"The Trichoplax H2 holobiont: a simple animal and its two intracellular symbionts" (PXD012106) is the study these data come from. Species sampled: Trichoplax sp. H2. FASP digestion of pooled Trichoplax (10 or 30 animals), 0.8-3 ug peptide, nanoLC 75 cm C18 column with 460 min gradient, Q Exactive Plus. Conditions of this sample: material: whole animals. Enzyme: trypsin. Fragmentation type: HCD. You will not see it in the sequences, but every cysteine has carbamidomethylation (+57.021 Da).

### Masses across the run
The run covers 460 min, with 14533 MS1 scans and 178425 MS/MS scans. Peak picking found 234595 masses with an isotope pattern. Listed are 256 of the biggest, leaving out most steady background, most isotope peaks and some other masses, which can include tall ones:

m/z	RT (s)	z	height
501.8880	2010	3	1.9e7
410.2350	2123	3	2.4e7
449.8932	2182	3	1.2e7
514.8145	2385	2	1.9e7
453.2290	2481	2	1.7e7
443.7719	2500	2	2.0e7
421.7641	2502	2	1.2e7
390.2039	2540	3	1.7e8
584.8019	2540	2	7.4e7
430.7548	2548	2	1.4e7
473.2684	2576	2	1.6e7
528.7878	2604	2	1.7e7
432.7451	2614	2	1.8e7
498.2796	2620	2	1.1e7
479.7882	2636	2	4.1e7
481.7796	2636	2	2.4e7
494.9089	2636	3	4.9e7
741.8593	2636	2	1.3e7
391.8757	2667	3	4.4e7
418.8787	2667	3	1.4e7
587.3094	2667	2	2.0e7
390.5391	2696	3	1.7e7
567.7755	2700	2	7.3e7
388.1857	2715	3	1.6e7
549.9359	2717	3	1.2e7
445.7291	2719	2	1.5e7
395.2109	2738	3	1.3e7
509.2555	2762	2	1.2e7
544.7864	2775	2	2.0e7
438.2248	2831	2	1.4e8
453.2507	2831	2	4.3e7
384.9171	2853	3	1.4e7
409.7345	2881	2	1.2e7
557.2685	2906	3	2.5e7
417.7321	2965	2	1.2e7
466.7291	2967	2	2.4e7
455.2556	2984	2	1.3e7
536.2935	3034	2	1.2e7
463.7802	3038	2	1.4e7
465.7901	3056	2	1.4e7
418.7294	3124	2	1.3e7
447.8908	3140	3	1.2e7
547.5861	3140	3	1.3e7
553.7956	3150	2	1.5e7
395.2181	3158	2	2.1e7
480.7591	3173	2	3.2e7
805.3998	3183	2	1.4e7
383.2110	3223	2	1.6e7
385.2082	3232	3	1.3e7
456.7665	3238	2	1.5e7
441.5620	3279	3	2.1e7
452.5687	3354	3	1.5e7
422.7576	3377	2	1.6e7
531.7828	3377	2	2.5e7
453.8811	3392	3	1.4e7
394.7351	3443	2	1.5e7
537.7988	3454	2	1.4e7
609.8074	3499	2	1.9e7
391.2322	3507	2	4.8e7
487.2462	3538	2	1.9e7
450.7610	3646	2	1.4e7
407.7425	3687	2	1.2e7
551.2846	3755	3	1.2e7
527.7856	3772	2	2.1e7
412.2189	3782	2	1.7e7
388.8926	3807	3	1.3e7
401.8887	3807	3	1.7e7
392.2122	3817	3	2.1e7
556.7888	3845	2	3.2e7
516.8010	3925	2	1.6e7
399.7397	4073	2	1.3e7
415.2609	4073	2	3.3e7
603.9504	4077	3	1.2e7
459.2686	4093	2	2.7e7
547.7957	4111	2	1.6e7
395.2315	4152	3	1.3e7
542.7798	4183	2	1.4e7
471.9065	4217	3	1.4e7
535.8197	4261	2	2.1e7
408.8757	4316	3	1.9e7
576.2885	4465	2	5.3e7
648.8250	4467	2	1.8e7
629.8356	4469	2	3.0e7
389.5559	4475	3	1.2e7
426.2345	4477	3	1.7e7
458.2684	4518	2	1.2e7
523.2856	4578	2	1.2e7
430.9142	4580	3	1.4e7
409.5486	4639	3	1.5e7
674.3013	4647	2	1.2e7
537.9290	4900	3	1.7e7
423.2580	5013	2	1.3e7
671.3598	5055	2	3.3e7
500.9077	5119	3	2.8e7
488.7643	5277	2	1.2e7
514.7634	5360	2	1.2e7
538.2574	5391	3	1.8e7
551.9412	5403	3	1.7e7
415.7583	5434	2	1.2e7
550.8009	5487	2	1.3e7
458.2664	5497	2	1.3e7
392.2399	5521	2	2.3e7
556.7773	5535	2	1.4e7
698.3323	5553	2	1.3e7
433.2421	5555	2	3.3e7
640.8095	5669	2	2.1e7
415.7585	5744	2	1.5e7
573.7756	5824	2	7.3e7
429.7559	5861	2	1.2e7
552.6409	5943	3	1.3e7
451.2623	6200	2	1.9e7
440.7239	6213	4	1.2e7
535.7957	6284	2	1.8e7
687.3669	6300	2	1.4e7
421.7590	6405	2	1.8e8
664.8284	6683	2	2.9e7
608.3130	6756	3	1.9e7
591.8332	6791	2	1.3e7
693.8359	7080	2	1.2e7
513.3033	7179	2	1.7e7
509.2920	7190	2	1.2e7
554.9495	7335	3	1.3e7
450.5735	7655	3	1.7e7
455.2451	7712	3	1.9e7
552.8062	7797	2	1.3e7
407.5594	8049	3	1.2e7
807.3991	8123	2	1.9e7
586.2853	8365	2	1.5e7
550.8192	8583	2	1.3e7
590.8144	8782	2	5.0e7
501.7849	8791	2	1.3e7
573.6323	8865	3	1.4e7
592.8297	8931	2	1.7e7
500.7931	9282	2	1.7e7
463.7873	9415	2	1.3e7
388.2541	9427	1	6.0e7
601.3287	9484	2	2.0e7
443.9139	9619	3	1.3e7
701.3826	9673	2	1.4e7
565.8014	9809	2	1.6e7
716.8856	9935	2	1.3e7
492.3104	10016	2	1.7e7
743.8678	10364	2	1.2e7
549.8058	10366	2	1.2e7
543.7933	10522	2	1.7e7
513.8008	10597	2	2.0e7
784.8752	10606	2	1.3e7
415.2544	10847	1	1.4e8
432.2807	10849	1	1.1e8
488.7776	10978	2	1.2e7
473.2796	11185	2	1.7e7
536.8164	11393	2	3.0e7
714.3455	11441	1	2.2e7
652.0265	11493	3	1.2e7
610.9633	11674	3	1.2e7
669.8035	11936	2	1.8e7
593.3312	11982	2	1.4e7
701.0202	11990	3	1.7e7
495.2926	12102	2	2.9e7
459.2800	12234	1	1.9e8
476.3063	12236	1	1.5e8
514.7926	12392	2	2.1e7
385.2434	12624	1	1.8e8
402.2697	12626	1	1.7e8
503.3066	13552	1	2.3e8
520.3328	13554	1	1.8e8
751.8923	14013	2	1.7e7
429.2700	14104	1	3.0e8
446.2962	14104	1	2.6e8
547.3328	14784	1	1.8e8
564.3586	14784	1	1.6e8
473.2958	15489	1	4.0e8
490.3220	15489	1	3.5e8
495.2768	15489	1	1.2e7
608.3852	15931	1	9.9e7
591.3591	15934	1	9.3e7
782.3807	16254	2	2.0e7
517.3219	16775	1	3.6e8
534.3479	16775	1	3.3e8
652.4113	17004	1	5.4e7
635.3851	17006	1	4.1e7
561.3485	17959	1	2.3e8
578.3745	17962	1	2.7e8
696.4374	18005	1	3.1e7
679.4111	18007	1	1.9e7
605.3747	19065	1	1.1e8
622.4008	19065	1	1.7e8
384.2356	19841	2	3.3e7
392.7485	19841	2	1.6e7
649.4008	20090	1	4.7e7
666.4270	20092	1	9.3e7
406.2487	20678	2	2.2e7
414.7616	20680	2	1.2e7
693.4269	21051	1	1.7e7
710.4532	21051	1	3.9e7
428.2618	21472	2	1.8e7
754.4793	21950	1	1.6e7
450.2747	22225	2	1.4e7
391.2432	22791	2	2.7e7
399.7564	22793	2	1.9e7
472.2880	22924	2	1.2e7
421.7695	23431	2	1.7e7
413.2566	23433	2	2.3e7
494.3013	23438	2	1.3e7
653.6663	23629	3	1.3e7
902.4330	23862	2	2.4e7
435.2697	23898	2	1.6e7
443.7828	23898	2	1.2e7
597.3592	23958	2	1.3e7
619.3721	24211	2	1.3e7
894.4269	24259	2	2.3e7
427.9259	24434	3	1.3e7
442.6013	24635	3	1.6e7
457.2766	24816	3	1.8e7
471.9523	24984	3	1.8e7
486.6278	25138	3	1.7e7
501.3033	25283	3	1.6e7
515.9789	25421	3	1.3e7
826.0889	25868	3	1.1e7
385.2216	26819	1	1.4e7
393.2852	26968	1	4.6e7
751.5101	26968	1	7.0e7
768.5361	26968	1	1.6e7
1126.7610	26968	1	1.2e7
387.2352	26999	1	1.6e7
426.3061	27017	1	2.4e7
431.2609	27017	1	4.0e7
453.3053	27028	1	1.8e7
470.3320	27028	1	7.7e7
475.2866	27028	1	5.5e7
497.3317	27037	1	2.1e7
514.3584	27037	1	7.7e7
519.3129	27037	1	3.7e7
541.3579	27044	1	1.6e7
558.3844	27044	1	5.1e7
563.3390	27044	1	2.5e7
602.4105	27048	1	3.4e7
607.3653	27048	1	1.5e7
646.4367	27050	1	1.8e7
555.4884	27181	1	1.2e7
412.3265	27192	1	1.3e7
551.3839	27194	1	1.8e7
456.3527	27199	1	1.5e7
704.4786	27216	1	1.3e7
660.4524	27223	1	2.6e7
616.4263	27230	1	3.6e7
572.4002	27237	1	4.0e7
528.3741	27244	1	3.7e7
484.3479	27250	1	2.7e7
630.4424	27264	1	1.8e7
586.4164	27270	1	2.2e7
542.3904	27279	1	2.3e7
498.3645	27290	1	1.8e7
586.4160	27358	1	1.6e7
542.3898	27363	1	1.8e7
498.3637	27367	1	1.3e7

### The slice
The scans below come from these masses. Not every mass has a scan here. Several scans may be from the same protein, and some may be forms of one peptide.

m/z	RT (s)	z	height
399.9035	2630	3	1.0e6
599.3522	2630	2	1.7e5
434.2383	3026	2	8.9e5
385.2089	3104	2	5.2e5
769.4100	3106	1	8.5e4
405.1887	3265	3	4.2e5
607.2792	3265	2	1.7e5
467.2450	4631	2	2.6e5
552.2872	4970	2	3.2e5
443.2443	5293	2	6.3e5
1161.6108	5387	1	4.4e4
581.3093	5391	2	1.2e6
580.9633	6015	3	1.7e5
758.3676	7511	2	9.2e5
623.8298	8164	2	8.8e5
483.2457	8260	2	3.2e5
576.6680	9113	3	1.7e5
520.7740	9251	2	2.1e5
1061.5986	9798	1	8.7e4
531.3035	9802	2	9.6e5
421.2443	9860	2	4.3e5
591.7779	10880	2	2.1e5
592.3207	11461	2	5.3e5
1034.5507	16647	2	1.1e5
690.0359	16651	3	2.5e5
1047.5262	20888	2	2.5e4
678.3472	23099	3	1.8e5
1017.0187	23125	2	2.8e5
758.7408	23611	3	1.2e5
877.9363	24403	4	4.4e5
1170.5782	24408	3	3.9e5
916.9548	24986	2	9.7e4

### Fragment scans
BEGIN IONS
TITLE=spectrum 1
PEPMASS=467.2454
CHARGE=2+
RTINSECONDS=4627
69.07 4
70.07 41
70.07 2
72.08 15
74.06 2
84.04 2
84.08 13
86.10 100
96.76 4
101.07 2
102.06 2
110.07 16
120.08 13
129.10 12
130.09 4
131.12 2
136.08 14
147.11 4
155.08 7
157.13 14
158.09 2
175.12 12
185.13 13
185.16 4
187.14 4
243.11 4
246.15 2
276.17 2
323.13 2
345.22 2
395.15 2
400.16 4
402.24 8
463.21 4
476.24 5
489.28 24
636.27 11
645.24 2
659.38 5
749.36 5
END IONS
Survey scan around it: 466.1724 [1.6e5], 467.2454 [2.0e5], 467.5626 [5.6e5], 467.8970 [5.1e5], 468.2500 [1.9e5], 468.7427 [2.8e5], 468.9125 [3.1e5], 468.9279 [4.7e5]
Possible sequences: {"IAICAETR": "99%"}
Annotation:
Imm-T: 74.06
Imm-E-H2O: 84.04
Imm-L/I: 86.10
Imm-E: 102.06
a2: 157.13
y1-NH3: 158.09
y1: 175.12
b2: 185.13
y2: 276.17
y4: 476.24
y5: 636.27
y6: 749.36

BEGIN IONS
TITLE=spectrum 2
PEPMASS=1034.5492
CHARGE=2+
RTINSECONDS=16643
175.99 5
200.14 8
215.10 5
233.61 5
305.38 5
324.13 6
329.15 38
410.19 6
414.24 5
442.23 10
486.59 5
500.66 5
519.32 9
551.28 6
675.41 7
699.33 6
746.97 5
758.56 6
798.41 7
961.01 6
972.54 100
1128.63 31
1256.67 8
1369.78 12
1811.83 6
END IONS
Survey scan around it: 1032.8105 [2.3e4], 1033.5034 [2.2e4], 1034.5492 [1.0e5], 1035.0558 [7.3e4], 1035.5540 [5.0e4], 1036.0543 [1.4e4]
Possible sequences: {"DVNIEQLQGVPEAGVGTLTK": "90%"}
Annotation:
b2: 215.10
b3: 329.15
a4: 414.24
b4: 442.23
y5: 519.32
y7: 675.41
b6: 699.33
y10: 972.54
y12: 1128.63
y13: 1256.67
y14: 1369.78

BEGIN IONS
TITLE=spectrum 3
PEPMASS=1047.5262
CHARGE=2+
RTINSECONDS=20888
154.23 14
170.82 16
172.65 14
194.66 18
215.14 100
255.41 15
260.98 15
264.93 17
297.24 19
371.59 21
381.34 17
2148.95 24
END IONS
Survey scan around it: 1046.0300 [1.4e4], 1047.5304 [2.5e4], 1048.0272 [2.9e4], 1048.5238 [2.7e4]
Possible sequences: {"ITIGDIPIYTENSWRCR": "45%"}
Annotation:
b2: 215.14

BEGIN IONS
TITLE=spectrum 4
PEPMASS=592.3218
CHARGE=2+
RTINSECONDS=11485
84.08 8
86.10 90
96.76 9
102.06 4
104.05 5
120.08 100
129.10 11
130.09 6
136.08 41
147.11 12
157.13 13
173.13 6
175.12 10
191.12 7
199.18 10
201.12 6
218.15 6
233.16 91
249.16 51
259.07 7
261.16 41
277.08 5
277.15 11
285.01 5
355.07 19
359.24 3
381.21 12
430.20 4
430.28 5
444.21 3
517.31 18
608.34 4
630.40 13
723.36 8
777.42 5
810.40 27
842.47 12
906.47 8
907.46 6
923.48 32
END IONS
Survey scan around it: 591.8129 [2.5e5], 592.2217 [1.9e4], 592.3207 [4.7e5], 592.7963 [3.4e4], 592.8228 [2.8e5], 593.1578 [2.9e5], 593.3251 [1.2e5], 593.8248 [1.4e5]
Possible sequences: {"FLLSDQVYAK": "99%"}
Annotation:
Imm-K-NH3: 84.08
Imm-L/I: 86.10
Imm-F: 120.08
y1-H2O: 129.10
y1-NH3: 130.09
Imm-Y: 136.08
y1: 147.11
y2-NH3: 201.12
y2: 218.15
a2: 233.16
b2: 261.16
y3: 381.21
int SDQV: 430.20
int LSDQ: 444.21
y5: 608.34
y6: 723.36
y7: 810.40
y8: 923.48
Likely co-fragmented peptide: YIEM(ox)ISAAIR (2+), giving y1 175.12, b2 277.15, y4 430.28, y5 517.31, y6 630.40, y8 906.47

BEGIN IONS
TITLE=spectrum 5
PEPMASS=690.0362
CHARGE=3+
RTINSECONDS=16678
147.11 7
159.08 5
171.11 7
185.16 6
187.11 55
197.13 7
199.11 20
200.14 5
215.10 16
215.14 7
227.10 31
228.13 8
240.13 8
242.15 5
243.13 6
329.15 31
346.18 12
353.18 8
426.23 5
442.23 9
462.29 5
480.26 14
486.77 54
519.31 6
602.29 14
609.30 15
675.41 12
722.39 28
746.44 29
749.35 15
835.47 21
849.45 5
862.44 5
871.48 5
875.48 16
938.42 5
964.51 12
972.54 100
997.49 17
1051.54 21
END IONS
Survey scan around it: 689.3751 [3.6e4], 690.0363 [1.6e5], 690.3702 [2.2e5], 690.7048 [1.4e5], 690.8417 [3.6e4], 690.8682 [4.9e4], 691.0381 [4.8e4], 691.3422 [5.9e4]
Same neutral mass as scan 2, at another charge. Recurring here: that scan's b2, b3, b4, y5, y7 and y10.
Possible sequences: {"DVNIEQLQGVPEAGVGTLTK": "99%"}
Annotation:
y1: 147.11
int GT: 159.08
a2: 187.11
int VP: 197.13
int PE-CO: 199.11
int NI-CO: 200.14
b2: 215.10
int TL: 215.14
int PE: 227.10
int NI: 228.13
int QL: 242.15
int IE: 243.13
b3: 329.15
b4: 442.23
y4: 462.29
y10(2+): 486.77
y5: 519.31
y7: 675.41
y8: 746.44
y9: 875.48
y10: 972.54
b9: 997.49

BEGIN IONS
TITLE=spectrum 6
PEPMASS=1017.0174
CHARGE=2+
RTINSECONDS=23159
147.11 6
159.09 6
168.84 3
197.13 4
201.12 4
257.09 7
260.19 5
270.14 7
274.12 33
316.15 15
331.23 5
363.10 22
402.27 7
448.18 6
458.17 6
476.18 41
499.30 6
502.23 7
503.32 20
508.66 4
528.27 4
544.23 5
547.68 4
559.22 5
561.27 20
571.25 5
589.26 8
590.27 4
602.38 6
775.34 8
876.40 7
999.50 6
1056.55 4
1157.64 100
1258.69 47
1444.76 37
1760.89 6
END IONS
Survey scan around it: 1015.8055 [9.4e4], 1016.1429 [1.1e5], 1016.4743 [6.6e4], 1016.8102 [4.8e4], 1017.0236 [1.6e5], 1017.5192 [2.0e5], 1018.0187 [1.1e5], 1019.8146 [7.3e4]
Possible sequences: {"LCSDLWTPESELVTAALK": "99%"}
Annotation:
y1: 147.11
Imm-W: 159.09
int VT: 201.12
y2: 260.19
b2: 274.12
int SDL: 316.15
y3: 331.23
int CSD: 363.10
y4: 402.27
b4-H2O: 458.17
b4: 476.18
int SDLW: 502.23
y5: 503.32
a5: 561.27
b5-H2O: 571.25
b5: 589.26
y6: 602.38
b6: 775.34
b7: 876.40
y11: 1157.64
y12: 1258.69
y13: 1444.76

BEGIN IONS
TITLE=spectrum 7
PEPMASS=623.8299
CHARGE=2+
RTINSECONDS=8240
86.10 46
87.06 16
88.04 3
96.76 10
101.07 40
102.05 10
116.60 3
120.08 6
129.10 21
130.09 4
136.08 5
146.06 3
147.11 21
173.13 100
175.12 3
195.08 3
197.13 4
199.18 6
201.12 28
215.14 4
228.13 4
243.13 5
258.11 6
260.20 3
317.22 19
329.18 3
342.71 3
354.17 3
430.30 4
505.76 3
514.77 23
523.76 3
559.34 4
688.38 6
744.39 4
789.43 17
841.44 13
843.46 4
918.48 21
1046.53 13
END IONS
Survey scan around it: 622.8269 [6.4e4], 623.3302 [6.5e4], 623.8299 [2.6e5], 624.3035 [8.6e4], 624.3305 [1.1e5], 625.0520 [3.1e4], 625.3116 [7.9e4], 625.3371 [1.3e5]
Possible sequences: {"SLQETEEIGLK": "99%"}
Annotation:
Imm-L/I: 86.10
Imm-Q: 101.07
Imm-E: 102.05
y1-H2O: 129.10
y1-NH3: 130.09
y1: 147.11
a2: 173.13
b2: 201.12
int EI-CO: 215.14
int EI: 243.13
int QE: 258.11
y2: 260.20
y3: 317.22
b3: 329.18
y4: 430.30
y9-H2O(2+): 514.77
y9(2+): 523.76
y5: 559.34
y6: 688.38
y7: 789.43
y8: 918.48
y9: 1046.53

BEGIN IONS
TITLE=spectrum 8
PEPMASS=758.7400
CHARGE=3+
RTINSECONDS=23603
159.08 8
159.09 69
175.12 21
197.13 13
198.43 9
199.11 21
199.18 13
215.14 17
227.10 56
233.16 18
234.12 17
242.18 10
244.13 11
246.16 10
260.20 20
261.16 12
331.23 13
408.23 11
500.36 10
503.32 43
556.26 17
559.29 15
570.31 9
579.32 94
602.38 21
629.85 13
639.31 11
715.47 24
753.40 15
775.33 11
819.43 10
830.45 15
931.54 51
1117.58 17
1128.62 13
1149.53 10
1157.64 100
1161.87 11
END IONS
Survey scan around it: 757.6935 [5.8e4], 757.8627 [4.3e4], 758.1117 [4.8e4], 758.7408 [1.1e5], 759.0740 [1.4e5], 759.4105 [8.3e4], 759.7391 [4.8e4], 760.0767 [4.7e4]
Against scan 6, the neutral mass is about 241.18 Da heavier. The peaks in common include that scan's y2, y3, y5, y6 and y11. Shifted by that mass: that scan's b5 to 830.45 (b7 here), b7 to 1117.58 (b9 here).
Possible sequences: {"IKLCSDLWTPESELVTAALK": "99%"}
Annotation:
Imm-W: 159.09
int TP: 199.11
int PE: 227.10
b2: 242.18
int TAA: 244.13
y2: 260.20
y3: 331.23
y5: 503.32
b9(2+): 559.29
y11-H2O(2+): 570.31
y11(2+): 579.32
y6: 602.38
y12(2+): 629.85
y7: 715.47
b7: 830.45
y9: 931.54
b9: 1117.58
y11: 1157.64

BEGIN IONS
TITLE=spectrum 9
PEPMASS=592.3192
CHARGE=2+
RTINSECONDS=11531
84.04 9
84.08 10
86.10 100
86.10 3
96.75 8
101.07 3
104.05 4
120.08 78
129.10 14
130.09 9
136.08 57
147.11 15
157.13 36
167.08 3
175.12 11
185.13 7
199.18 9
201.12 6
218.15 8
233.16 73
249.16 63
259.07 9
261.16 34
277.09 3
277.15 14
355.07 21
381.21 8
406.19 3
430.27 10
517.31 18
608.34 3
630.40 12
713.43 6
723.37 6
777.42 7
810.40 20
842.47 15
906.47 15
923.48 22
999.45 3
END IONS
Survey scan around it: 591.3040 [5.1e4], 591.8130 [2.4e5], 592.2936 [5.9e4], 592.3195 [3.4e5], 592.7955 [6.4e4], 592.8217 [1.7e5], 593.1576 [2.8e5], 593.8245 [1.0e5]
Same precursor as scan 4. Shared peaks include that scan's b2, y1, y2, y3, y5, y6, y7 and y8.
Possible sequences: {"FLLSDQVYAK": "99%"}
Annotation:
Imm-Q-NH3: 84.04
Imm-K-NH3: 84.08
Imm-L/I: 86.10
Imm-Q: 101.07
Imm-F: 120.08
y1-H2O: 129.10
y1-NH3: 130.09
Imm-Y: 136.08
y1: 147.11
y2-NH3: 201.12
y2: 218.15
a2: 233.16
b2: 261.16
y3: 381.21
y5: 608.34
y6: 723.37
y7: 810.40
y8: 923.48

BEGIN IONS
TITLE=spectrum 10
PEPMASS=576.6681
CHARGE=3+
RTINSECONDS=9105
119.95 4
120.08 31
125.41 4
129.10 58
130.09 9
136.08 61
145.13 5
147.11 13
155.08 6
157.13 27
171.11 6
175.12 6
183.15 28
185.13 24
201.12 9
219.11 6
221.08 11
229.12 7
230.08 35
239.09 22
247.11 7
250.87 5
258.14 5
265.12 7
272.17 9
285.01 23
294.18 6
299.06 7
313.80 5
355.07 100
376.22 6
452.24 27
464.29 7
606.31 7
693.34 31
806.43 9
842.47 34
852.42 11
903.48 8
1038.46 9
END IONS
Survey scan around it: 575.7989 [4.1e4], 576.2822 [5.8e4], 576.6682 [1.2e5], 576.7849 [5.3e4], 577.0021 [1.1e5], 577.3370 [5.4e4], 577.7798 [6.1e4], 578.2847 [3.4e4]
Possible sequences: {"IKVVLSGGAPLSTETQK": "90%"}
Annotation:
y1-H2O: 129.10
y1-NH3: 130.09
y1: 147.11
y2-NH3: 258.14
y3: 376.22
y8(2+): 452.24
y5: 606.31
y6: 693.34
y7: 806.43
y8: 903.48

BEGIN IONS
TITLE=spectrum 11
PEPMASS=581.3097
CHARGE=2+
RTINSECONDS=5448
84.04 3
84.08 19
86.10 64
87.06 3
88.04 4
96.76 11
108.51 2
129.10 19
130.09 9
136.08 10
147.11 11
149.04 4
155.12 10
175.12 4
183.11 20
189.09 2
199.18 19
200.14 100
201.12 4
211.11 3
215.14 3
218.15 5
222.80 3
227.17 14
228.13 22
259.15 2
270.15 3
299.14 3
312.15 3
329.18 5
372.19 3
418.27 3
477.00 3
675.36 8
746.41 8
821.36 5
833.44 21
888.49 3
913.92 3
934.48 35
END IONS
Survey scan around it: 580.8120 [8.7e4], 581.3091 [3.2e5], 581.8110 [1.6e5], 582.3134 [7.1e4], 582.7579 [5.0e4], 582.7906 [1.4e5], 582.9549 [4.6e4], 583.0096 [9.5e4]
Possible sequences: {"NLTSAEQSLAK": "99%"}
Annotation:
Imm-E-H2O: 84.04
Imm-K-NH3: 84.08
Imm-L/I: 86.10
a1: 87.06
y1-H2O: 129.10
y1-NH3: 130.09
y1: 147.11
int TS: 189.09
a2: 200.14
y2-NH3: 201.12
b2-NH3: 211.11
int LT: 215.14
y2: 218.15
b2: 228.13
b3-NH3: 312.15
b3: 329.18
y4: 418.27
y6: 675.36
y7: 746.41
y8: 833.44
y9: 934.48

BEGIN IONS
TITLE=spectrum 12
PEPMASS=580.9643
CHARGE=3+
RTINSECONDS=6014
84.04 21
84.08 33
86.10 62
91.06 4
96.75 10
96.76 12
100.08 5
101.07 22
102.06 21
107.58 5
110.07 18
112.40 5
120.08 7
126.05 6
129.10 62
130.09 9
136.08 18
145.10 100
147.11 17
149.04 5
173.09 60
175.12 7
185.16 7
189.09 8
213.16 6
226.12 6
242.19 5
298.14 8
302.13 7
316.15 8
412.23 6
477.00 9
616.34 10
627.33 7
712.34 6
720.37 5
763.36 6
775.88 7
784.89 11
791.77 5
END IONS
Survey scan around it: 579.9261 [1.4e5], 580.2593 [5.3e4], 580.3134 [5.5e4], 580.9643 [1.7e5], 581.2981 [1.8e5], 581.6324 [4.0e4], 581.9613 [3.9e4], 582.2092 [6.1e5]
Possible sequences: {"TAESVLKDLDEQHQK": "90%"}
Annotation:
Imm-E-H2O: 84.04
Imm-K-NH3: 84.08
Imm-L/I: 86.10
Imm-Q: 101.07
Imm-E: 102.06
Imm-H: 110.07
y1-H2O: 129.10
y1-NH3: 130.09
a2: 145.10
y1: 147.11
b2: 173.09
int VL-CO: 185.16
int VL: 213.16
int LK: 242.19
int ESV-H2O: 298.14
b3: 302.13
int ESV: 316.15
y3: 412.23
y10(2+): 627.33
y12(2+): 720.37
y13(2+): 784.89

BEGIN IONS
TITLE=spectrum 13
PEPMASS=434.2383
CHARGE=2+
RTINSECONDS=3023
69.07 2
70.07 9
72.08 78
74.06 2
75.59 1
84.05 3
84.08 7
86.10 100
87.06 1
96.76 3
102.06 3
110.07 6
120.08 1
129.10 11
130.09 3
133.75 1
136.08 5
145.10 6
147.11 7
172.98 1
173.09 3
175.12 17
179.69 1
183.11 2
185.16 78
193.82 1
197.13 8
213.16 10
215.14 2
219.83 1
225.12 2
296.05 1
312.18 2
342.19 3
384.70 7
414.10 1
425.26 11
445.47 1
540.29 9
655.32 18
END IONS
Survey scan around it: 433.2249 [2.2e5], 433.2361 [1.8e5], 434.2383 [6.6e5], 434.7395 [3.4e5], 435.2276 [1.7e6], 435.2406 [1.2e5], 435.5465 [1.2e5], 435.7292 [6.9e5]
Possible sequences: {"VIDDLHR": "99%"}
Annotation:
Imm-V: 72.08
Imm-L/I: 86.10
Imm-H: 110.07
y1: 175.12
a2: 185.16
b2: 213.16
y2: 312.18
y6(2+): 384.70
y3: 425.26
y4: 540.29
y5: 655.32

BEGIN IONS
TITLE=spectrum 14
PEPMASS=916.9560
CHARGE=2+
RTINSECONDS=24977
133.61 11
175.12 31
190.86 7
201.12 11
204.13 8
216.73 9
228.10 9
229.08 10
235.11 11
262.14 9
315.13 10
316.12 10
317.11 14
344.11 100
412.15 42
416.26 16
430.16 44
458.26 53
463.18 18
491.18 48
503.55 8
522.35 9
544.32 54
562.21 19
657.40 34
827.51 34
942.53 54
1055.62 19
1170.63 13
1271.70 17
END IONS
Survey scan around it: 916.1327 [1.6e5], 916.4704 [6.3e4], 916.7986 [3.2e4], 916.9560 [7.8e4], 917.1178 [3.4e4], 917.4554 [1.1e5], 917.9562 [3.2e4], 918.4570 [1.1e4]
Possible sequences: {"(ac)-GEDFATDLDGLIQQLR": "99%"}
Annotation:
y1: 175.12
b2: 229.08
a3: 316.12
b3: 344.11
y3: 416.26
a4: 463.18
b4: 491.18
y4: 544.32
b5: 562.21
y5: 657.40
y7: 827.51
y8: 942.53
y9: 1055.62
y11: 1271.70

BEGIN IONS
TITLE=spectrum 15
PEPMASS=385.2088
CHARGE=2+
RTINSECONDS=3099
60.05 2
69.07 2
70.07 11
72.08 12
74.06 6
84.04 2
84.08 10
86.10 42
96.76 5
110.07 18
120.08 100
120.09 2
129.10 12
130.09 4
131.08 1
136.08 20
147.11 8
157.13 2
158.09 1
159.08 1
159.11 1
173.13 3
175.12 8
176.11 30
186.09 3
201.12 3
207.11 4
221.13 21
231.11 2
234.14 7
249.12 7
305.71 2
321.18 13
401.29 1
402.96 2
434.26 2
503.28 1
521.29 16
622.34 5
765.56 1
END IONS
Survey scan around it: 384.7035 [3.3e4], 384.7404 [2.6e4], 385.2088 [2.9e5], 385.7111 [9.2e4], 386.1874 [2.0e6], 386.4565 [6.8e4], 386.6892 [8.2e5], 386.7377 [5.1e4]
Possible sequences: {"FTSLSSK": "99%"}
Annotation:
Imm-S: 60.05
Imm-T: 74.06
Imm-K-NH3: 84.08
Imm-L/I: 86.10
Imm-F: 120.08
y1-H2O: 129.10
y1-NH3: 130.09
y1: 147.11
int SL-CO: 173.13
int SL: 201.12
a2: 221.13
b2-H2O: 231.11
y2: 234.14
b2: 249.12
y3: 321.18
y4: 434.26
y5-H2O: 503.28
y5: 521.29
y6: 622.34

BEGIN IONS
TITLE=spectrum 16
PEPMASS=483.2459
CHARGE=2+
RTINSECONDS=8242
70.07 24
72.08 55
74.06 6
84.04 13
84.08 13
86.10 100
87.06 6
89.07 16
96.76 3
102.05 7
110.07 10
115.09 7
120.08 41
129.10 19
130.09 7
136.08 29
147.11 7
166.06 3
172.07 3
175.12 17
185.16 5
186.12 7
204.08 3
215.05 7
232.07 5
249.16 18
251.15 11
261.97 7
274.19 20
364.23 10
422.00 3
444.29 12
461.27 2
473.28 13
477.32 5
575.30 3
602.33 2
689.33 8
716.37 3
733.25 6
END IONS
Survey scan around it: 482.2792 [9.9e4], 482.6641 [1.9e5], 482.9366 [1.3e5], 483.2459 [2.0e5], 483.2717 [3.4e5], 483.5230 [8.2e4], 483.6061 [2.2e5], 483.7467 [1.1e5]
Possible sequences: {"IYNWDVR": "95%"}
Annotation:
Imm-V: 72.08
Imm-L/I: 86.10
Imm-N: 87.06
Imm-Y: 136.08
y1: 175.12
a2: 249.16
y2: 274.19
y4: 575.30
y5: 689.33
Likely co-fragmented peptide: IHILPGTGGEAQVR (3+), giving b2 251.15, b3 364.23, y4 473.28, b4 477.32, y5 602.33, y7 716.37

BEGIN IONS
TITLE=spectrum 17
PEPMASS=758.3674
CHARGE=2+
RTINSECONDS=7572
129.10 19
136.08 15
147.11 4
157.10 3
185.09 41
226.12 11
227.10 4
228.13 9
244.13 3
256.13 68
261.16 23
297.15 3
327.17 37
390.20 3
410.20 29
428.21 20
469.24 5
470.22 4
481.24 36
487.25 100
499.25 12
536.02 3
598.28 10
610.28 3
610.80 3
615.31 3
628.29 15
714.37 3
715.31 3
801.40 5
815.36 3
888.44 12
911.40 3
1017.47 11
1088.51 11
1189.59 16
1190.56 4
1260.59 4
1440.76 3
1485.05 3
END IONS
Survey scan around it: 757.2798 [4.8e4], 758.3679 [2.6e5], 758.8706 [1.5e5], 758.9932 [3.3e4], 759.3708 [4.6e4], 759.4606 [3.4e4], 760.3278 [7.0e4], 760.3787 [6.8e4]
Possible sequences: {"(ac)-AAAATAESSVQPENK": "99%"}
Annotation:
y1-H2O: 129.10
y1: 147.11
a2: 157.10
b2: 185.09
int QP: 226.12
int PE: 227.10
a3: 228.13
y2-NH3: 244.13
b3: 256.13
y2: 261.16
b4: 327.17
y3: 390.20
b5-H2O: 410.20
b5: 428.21
y4-H2O: 469.24
y4-NH3: 470.22
b6-H2O: 481.24
y4: 487.25
b6: 499.25
y5-NH3: 598.28
b7-H2O: 610.28
y5: 615.31
b7: 628.29
y6: 714.37
b8: 715.31
y7: 801.40
y8: 888.44
y9: 1017.47
y10: 1088.51
y11: 1189.59
y12: 1260.59

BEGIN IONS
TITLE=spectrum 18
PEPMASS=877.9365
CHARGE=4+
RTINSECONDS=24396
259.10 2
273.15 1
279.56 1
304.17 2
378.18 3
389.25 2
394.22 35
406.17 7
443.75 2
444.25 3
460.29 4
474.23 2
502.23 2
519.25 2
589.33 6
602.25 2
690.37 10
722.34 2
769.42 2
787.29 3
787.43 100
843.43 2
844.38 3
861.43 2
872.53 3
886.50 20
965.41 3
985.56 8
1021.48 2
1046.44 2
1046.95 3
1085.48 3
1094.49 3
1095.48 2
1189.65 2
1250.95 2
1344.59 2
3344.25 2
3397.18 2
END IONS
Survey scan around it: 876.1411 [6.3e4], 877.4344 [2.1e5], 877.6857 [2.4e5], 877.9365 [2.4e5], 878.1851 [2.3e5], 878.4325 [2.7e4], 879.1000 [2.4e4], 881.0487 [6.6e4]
Possible sequences: {"GSNFIDNICVYAESDKDYIIGFVVPTEATLR picked at isotope +2": "85%", "GSNFIDN(deam)ICVYAESDKDYIIGFVVPTEATLR picked at isotope +1": "5%"}
Annotation for the leading candidate:
b3: 259.10
int GFV: 304.17
a4: 378.18
y3: 389.25
y7(2+): 394.22
b4: 406.17
y8(2+): 443.75
y4: 460.29
b5-NH3: 502.23
b5: 519.25
y5: 589.33
y6: 690.37
y7-H2O: 769.42
y7: 787.43
b8-NH3: 844.38
y8: 886.50
y9: 985.56
b18(2+): 1046.44
b19-NH3(2+): 1094.49
y11: 1189.65

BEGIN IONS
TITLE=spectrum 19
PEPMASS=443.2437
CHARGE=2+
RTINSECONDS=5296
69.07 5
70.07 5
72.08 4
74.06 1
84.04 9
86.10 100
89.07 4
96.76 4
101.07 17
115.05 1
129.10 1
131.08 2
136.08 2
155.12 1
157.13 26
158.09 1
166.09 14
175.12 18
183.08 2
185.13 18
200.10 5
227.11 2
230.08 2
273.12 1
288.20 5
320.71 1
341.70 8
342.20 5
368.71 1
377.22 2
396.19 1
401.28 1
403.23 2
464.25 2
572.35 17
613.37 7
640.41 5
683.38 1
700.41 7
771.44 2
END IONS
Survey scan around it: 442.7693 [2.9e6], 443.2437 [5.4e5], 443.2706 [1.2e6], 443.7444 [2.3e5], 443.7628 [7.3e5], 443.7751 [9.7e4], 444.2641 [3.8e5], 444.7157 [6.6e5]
Possible sequences: {"GGGTPLLDR": "98%"}
Annotation:
Imm-P: 70.07
Imm-T: 74.06
Imm-L/I: 86.10
b2: 115.05
y1-NH3: 158.09
y1: 175.12
b4: 273.12
int LLD: 342.20
y7-H2O(2+): 377.22
y3: 403.23
y5: 613.37
y7: 771.44

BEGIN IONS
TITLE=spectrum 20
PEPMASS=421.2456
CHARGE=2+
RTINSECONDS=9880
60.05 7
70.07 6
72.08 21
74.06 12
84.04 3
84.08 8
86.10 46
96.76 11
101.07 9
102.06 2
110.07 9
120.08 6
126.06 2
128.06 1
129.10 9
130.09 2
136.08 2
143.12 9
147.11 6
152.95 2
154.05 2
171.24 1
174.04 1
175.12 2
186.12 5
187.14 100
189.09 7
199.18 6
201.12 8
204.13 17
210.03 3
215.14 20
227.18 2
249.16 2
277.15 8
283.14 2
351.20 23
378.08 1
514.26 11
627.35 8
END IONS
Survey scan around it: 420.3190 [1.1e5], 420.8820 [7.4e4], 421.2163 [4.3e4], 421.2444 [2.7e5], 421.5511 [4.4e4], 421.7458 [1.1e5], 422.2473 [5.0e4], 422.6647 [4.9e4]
Possible sequences: {"TLIYFGK": "99%"}
Annotation:
a1: 74.06
Imm-K-NH3: 84.08
Imm-L/I: 86.10
Imm-F: 120.08
y1-H2O: 129.10
y1-NH3: 130.09
Imm-Y: 136.08
y1: 147.11
y2-H2O: 186.12
a2: 187.14
int LI-CO: 199.18
y2: 204.13
b2: 215.14
int LI: 227.18
int IY-CO: 249.16
int IY: 277.15
y3: 351.20
y4: 514.26
y5: 627.35

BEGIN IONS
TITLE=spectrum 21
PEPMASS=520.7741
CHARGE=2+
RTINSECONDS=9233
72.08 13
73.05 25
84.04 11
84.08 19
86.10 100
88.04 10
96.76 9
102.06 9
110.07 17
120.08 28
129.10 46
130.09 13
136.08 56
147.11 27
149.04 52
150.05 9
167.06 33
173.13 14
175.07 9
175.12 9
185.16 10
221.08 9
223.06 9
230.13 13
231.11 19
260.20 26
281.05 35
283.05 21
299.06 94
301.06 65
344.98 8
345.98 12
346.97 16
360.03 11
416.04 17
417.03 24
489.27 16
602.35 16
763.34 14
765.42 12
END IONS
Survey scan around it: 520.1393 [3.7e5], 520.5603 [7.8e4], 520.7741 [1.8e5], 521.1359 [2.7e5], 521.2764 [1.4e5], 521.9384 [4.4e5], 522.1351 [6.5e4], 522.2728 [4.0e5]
Possible sequences: {"QFYINDIK": "99%"}
Annotation:
Imm-Q-NH3: 84.04
Imm-K-NH3: 84.08
Imm-L/I: 86.10
Imm-D: 88.04
Imm-F: 120.08
y1-H2O: 129.10
y1-NH3: 130.09
Imm-Y: 136.08
y1: 147.11
y2: 260.20
y4: 489.27
y5: 602.35
b6-H2O: 763.34
y6: 765.42

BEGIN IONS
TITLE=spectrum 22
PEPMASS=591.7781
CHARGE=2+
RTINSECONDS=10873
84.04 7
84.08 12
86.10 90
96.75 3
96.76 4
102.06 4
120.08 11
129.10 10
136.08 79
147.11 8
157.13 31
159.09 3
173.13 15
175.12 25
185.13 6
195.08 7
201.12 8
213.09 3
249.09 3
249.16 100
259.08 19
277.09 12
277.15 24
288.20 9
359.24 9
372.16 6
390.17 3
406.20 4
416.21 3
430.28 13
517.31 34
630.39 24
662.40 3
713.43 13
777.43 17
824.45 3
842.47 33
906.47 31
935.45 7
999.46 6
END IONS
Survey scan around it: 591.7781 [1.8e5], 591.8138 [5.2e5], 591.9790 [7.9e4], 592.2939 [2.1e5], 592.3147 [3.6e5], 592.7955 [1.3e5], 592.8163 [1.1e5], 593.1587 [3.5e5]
Possible sequences: {"M(ox)EEDLNFLR": "99%"}
Annotation:
Imm-E-H2O: 84.04
Imm-L/I: 86.10
Imm-E: 102.06
Imm-F: 120.08
y1: 175.12
b2-CH4SO: 213.09
a2: 249.09
b2-H2O: 259.08
b2: 277.09
y2: 288.20
y5: 662.40
y6: 777.43
y7: 906.47
Likely co-fragmented peptide: YIEM(ox)ISAAIR (2+), giving b2 277.15, y3 359.24, b3 406.20, y4 430.28, y5 517.31, y6 630.39

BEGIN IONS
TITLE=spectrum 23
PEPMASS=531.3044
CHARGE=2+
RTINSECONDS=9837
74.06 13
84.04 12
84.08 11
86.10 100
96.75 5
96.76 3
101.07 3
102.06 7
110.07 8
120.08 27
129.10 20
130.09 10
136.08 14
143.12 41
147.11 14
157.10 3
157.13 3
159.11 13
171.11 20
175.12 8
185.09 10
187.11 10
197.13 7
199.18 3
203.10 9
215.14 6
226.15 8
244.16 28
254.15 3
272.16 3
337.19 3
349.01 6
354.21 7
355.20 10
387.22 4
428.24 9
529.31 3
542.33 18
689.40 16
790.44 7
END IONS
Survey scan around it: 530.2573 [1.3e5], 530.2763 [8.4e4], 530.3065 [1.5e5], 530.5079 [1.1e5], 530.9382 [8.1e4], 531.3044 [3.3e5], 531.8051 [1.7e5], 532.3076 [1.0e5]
Possible sequences: {"GLTTFGIQPK": "99%"}
Annotation:
Imm-T: 74.06
Imm-Q-NH3: 84.04
Imm-K-NH3: 84.08
Imm-L/I: 86.10
Imm-Q: 101.07
Imm-F: 120.08
y1-H2O: 129.10
y1-NH3: 130.09
a2: 143.12
y1: 147.11
b2: 171.11
int TT-H2O: 185.09
int LT-H2O: 197.13
int TT: 203.10
int LT: 215.14
y2-H2O: 226.15
y2: 244.16
b3-H2O: 254.15
b3: 272.16
y3-H2O: 354.21
b4-H2O: 355.20
y7-NH3(2+): 387.22
y5: 542.33
y6: 689.40
y7: 790.44

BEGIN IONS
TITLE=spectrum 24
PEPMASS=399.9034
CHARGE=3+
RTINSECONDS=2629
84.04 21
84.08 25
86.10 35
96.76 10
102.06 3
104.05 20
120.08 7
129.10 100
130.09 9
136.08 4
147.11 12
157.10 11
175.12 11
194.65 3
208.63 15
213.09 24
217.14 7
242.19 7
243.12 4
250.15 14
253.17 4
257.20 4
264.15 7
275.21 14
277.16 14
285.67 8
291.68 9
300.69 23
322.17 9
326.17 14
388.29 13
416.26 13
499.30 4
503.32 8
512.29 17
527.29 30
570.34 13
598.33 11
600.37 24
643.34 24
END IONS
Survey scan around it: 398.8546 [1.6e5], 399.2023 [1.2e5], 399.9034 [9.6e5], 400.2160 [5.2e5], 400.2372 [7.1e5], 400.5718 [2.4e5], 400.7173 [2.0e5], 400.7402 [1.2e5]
Possible sequences: {"LREQAPDIKK": "99%"}
Annotation:
Imm-E-H2O: 84.04
Imm-K-NH3: 84.08
Imm-L/I: 86.10
Imm-E: 102.06
y1-H2O: 129.10
y1-NH3: 130.09
y1: 147.11
y3(2+): 194.65
b2-NH3: 253.17
y2-H2O: 257.20
b4(2+): 264.15
y2: 275.21
y5-H2O(2+): 291.68
y5(2+): 300.69
int PDI: 326.17
y3: 388.29
a4: 499.30
y4: 503.32
b4: 527.29
a5: 570.34
b5: 598.33
y5: 600.37

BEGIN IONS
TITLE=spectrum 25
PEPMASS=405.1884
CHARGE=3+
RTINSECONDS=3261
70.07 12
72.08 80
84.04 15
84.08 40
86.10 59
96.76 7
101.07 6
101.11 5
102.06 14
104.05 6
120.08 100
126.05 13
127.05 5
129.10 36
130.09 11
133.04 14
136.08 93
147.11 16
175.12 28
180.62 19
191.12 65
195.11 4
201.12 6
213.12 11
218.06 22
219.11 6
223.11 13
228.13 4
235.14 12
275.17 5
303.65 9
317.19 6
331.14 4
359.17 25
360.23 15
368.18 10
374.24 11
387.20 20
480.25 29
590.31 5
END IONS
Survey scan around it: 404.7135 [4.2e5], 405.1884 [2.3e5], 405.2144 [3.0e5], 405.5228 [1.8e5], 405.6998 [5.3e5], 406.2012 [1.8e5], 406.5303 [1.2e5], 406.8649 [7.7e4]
Possible sequences: {"ESYVEMDGKR": "90%"}
Annotation:
Imm-V: 72.08
Imm-E-H2O: 84.04
Imm-K-NH3: 84.08
Imm-K: 101.11
a1: 102.06
Imm-M: 104.05
Imm-Y: 136.08
y1: 175.12
y3(2+): 180.62
y5(2+): 303.65
y6-H2O(2+): 359.17
y3: 360.23
y6(2+): 368.18

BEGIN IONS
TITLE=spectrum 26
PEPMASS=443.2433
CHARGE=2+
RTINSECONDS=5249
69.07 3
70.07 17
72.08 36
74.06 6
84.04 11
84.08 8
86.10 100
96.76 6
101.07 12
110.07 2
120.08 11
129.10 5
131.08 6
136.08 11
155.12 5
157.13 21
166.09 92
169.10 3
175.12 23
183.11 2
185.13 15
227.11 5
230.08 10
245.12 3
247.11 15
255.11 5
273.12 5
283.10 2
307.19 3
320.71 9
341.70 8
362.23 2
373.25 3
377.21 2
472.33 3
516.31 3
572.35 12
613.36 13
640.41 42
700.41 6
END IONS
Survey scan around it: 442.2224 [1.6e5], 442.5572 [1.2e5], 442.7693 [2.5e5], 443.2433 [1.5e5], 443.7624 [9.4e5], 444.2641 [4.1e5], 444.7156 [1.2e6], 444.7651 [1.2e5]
Same precursor as scan 19. Shared peaks include scan 19's b4, y1 and y5.
Possible sequences: {"GGGTPLLDR": "90%"}
Annotation:
Imm-P: 70.07
Imm-T: 74.06
Imm-L/I: 86.10
y1: 175.12
a4: 245.12
b4-H2O: 255.11
b4: 273.12
y5(2+): 307.19
y7-H2O(2+): 377.21
y4: 516.31
y5: 613.36

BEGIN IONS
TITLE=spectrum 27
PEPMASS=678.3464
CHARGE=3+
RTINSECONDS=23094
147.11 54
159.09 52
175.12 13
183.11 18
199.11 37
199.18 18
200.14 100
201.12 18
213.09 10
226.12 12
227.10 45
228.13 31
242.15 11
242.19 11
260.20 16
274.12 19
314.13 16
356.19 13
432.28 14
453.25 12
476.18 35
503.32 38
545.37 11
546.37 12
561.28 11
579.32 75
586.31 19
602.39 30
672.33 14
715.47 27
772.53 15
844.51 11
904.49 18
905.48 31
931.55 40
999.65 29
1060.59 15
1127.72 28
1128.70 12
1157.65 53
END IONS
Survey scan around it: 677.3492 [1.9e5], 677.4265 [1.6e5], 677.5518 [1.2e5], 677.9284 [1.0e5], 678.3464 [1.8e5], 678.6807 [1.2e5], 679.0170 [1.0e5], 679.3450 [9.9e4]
Same neutral mass as scan 6, in a different charge state. The peaks in common include that scan's b2, b4, y1, y2, y5, y6 and y11.
Possible sequences: {"LCSDLWTPESELVTAALK": "99%"}
Annotation:
y1: 147.11
Imm-W: 159.09
int VT-H2O: 183.11
int TP: 199.11
int VT: 201.12
int PE: 227.10
y2-H2O: 242.19
y2: 260.20
b2: 274.12
int PES: 314.13
b4: 476.18
y5: 503.32
y11(2+): 579.32
y6: 602.39
y7: 715.47
y8: 844.51
y9: 931.55
y10: 1060.59
y11: 1157.65

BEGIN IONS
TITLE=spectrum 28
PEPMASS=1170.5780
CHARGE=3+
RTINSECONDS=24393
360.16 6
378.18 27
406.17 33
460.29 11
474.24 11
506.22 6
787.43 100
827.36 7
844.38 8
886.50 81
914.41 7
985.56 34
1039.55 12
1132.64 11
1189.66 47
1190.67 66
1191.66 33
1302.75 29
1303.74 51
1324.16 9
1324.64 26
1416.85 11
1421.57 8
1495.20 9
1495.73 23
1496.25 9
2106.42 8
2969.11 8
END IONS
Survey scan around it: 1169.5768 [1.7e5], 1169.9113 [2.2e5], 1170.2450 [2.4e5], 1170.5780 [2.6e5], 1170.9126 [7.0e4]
Possible sequences: {"GSNFIDNICVYAESDKDYIIGFVVPTEATLR picked at isotope +3": "85%"}
Annotation:
a4: 378.18
b4: 406.17
y4: 460.29
y7: 787.43
b8-NH3: 844.38
y8: 886.50
y9: 985.56
y10: 1132.64
y11: 1189.66
y12: 1302.75

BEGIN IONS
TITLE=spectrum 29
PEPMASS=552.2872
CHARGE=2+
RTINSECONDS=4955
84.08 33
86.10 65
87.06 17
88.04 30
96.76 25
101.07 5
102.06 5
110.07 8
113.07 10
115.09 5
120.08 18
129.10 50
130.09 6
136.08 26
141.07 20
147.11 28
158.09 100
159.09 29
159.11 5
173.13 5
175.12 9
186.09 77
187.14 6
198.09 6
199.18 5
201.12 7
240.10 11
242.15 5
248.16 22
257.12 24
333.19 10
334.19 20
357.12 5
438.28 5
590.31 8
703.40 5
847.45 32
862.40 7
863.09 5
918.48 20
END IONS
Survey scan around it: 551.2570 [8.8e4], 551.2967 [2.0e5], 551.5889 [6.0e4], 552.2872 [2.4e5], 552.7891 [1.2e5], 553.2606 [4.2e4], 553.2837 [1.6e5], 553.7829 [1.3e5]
Possible sequences: {"NAAGSLNIDTK": "99%"}
Annotation:
Imm-K-NH3: 84.08
Imm-L/I: 86.10
a1: 87.06
Imm-D: 88.04
y1-H2O: 129.10
y1-NH3: 130.09
y1: 147.11
a2: 158.09
int SL-CO: 173.13
b2: 186.09
int SL: 201.12
b3-NH3: 240.10
y2: 248.16
b3: 257.12
y5: 590.31
y6: 703.40
y8: 847.45
y9: 918.48

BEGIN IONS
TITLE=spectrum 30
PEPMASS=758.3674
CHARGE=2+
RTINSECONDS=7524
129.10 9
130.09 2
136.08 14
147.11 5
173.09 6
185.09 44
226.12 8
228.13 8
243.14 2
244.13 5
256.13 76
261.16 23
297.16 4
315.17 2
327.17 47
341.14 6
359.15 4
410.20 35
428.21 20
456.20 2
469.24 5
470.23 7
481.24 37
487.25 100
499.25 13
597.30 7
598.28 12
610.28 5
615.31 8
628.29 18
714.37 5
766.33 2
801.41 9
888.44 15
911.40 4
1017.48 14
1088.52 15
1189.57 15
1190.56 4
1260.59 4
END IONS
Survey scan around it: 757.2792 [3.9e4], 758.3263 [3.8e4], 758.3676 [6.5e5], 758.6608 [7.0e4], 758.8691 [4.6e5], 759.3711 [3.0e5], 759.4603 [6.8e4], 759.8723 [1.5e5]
The same precursor as scan 17. Recurring here: scan 17's y5, y6, y7, y8, y9, y10, y11 and y12.
Possible sequences: {"(ac)-AAAATAESSVQPENK": "99%"}
Annotation:
y1-H2O: 129.10
y1-NH3: 130.09
y1: 147.11
int AT: 173.09
b2: 185.09
int QP: 226.12
a3: 228.13
y2-H2O: 243.14
y2-NH3: 244.13
b3: 256.13
y2: 261.16
int SVQ-H2O: 297.16
int SVQ: 315.17
b4: 327.17
int PEN: 341.14
b5-H2O: 410.20
b5: 428.21
y4-H2O: 469.24
y4-NH3: 470.23
b6-H2O: 481.24
y4: 487.25
b6: 499.25
y5-H2O: 597.30
y5-NH3: 598.28
b7-H2O: 610.28
y5: 615.31
b7: 628.29
y6: 714.37
y7: 801.41
y8: 888.44
y9: 1017.48
y10: 1088.52
y11: 1189.57
y12: 1260.59

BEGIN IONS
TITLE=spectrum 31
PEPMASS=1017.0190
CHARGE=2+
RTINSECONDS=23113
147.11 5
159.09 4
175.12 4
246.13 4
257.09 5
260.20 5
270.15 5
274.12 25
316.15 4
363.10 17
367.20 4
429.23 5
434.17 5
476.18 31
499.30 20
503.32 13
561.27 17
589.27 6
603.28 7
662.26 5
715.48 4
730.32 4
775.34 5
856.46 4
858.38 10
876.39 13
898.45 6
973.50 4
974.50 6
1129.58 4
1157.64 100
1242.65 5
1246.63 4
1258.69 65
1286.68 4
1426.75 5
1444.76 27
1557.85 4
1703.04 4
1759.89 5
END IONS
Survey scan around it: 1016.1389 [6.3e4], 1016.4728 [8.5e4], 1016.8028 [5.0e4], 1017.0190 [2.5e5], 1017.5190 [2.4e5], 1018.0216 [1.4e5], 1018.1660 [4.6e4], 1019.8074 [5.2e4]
The same precursor as scan 6. The peaks in common include scan 6's b6, b7, y1, y2, y5, y11, y12 and y13.
Possible sequences: {"LCSDLWTPESELVTAALK": "99%"}
Annotation:
y1: 147.11
Imm-W: 159.09
a2: 246.13
y2: 260.20
b2: 274.12
int SDL: 316.15
int CSD: 363.10
b4: 476.18
y5: 503.32
b5: 589.27
y7: 715.48
b6: 775.34
b7-H2O: 858.38
b7: 876.39
y11: 1157.64
y12: 1258.69
y13-H2O: 1426.75
y13: 1444.76
y14: 1557.85
y16: 1759.89

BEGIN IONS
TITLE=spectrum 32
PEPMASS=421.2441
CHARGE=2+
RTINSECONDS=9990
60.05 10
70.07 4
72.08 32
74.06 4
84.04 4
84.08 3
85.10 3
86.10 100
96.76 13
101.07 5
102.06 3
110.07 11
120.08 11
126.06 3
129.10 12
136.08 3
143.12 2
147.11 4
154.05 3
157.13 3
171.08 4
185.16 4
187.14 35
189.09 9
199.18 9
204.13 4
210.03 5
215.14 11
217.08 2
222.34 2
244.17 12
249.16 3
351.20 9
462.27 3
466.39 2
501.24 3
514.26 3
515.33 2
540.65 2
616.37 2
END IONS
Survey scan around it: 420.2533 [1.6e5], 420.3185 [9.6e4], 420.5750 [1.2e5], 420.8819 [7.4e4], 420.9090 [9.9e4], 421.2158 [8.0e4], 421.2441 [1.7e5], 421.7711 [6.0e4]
The same precursor as scan 20, but 2 min later. Recurring here: that scan's b2, y1, y2, y3 and y4.
Possible sequences: {"TLIYFGK": "99%"}
Annotation:
a1: 74.06
Imm-K-NH3: 84.08
Imm-L/I: 86.10
Imm-F: 120.08
y1-H2O: 129.10
Imm-Y: 136.08
y1: 147.11
a2: 187.14
y2: 204.13
b2: 215.14
y3: 351.20
y4: 514.26

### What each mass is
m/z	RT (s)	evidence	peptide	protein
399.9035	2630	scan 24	LREQAPDIKK	Prefoldin subunit 3 (B3RXM5)
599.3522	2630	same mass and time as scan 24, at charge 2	LREQAPDIKK	Prefoldin subunit 3 (B3RXM5)
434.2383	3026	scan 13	VIDDLHR	long-chain-fatty-acid--CoA ligase (B3RIX4)
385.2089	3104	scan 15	FTSLSSK	long-chain-fatty-acid--CoA ligase (B3RIX4)
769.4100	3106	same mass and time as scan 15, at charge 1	FTSLSSK	long-chain-fatty-acid--CoA ligase (B3RIX4)
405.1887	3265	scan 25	ESYVEMDGKR	long-chain-fatty-acid--CoA ligase (B3RIX4)
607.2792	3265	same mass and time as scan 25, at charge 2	ESYVEMDGKR	long-chain-fatty-acid--CoA ligase (B3RIX4)
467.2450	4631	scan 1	IAICAETR	long-chain-fatty-acid--CoA ligase (B3RIX4)
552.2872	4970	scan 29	NAAGSLNIDTK	long-chain-fatty-acid--CoA ligase (B3RIX4)
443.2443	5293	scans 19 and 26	GGGTPLLDR	long-chain-fatty-acid--CoA ligase (B3RIX4)
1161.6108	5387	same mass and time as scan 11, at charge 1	NLTSAEQSLAK	Prefoldin subunit 3 (B3RXM5)
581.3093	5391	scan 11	NLTSAEQSLAK	Prefoldin subunit 3 (B3RXM5)
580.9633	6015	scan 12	TAESVLKDLDEQHQK	Prefoldin subunit 3 (B3RXM5)
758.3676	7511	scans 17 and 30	(ac)-AAAATAESSVQPENK	Prefoldin subunit 3 (B3RXM5)
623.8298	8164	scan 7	SLQETEEIGLK	long-chain-fatty-acid--CoA ligase (B3RIX4)
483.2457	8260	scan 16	IYNWDVR	Prefoldin subunit 3 (B3RXM5)
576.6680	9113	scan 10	IKVVLSGGAPLSTETQK	long-chain-fatty-acid--CoA ligase (B3RIX4)
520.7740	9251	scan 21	QFYINDIK	long-chain-fatty-acid--CoA ligase (B3RIX4)
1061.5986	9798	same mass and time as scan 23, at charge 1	GLTTFGIQPK	long-chain-fatty-acid--CoA ligase (B3RIX4)
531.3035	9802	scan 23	GLTTFGIQPK	long-chain-fatty-acid--CoA ligase (B3RIX4)
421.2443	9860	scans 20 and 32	TLIYFGK	long-chain-fatty-acid--CoA ligase (B3RIX4)
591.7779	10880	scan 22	M(ox)EEDLNFLR	Prefoldin subunit 3 (B3RXM5)
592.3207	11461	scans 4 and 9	FLLSDQVYAK	Prefoldin subunit 3 (B3RXM5)
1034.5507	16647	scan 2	DVNIEQLQGVPEAGVGTLTK	long-chain-fatty-acid--CoA ligase (B3RIX4)
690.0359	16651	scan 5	DVNIEQLQGVPEAGVGTLTK	long-chain-fatty-acid--CoA ligase (B3RIX4)
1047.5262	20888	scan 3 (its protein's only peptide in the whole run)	ITIGDIPIYTENSWRCR (only a guess)	G-protein coupled receptors family 1 profile domain-containing protein (B3RMA5), if the peptide is right (rests on one peptide)
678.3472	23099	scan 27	LCSDLWTPESELVTAALK	long-chain-fatty-acid--CoA ligase (B3RIX4)
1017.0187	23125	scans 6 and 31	LCSDLWTPESELVTAALK	long-chain-fatty-acid--CoA ligase (B3RIX4)
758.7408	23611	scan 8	IKLCSDLWTPESELVTAALK	long-chain-fatty-acid--CoA ligase (B3RIX4)
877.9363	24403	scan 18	GSNFIDNICVYAESDKDYIIGFVVPTEATLR picked at isotope +2	long-chain-fatty-acid--CoA ligase (B3RIX4)
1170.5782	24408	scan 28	GSNFIDNICVYAESDKDYIIGFVVPTEATLR picked at isotope +3	long-chain-fatty-acid--CoA ligase (B3RIX4)
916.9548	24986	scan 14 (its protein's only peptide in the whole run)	(ac)-GEDFATDLDGLIQQLR	Cysteine dioxygenase (B3RIN9) (rests on one peptide)

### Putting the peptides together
- Scans 1, 2, 5, 6, 7, 8, 10, 13, 15, 18, 19, 20, 21, 23, 25, 26, 27, 28, 29, 31 and 32: 15 peptides of long-chain-fatty-acid--CoA ligase (TRIADDRAFT_36885, B3RIX4, Trichoplax adhaerens). These scans cover residues 60-79, 139-148, 151-158, 209-215, 221-227, 245-255, 413-421, 435-451, 538-547, 592-633, 648-654, 670-689 and 697-704 of its 708 residues.
- Scans 4, 9, 11, 12, 16, 17, 22, 24 and 30: 7 peptides of Prefoldin subunit 3 (TRIADDRAFT_25500, B3RXM5, Trichoplax adhaerens). These scans cover residues 2-16, 38-52, 67-76, 98-107, 140-159 and 172-178 of its 195 residues.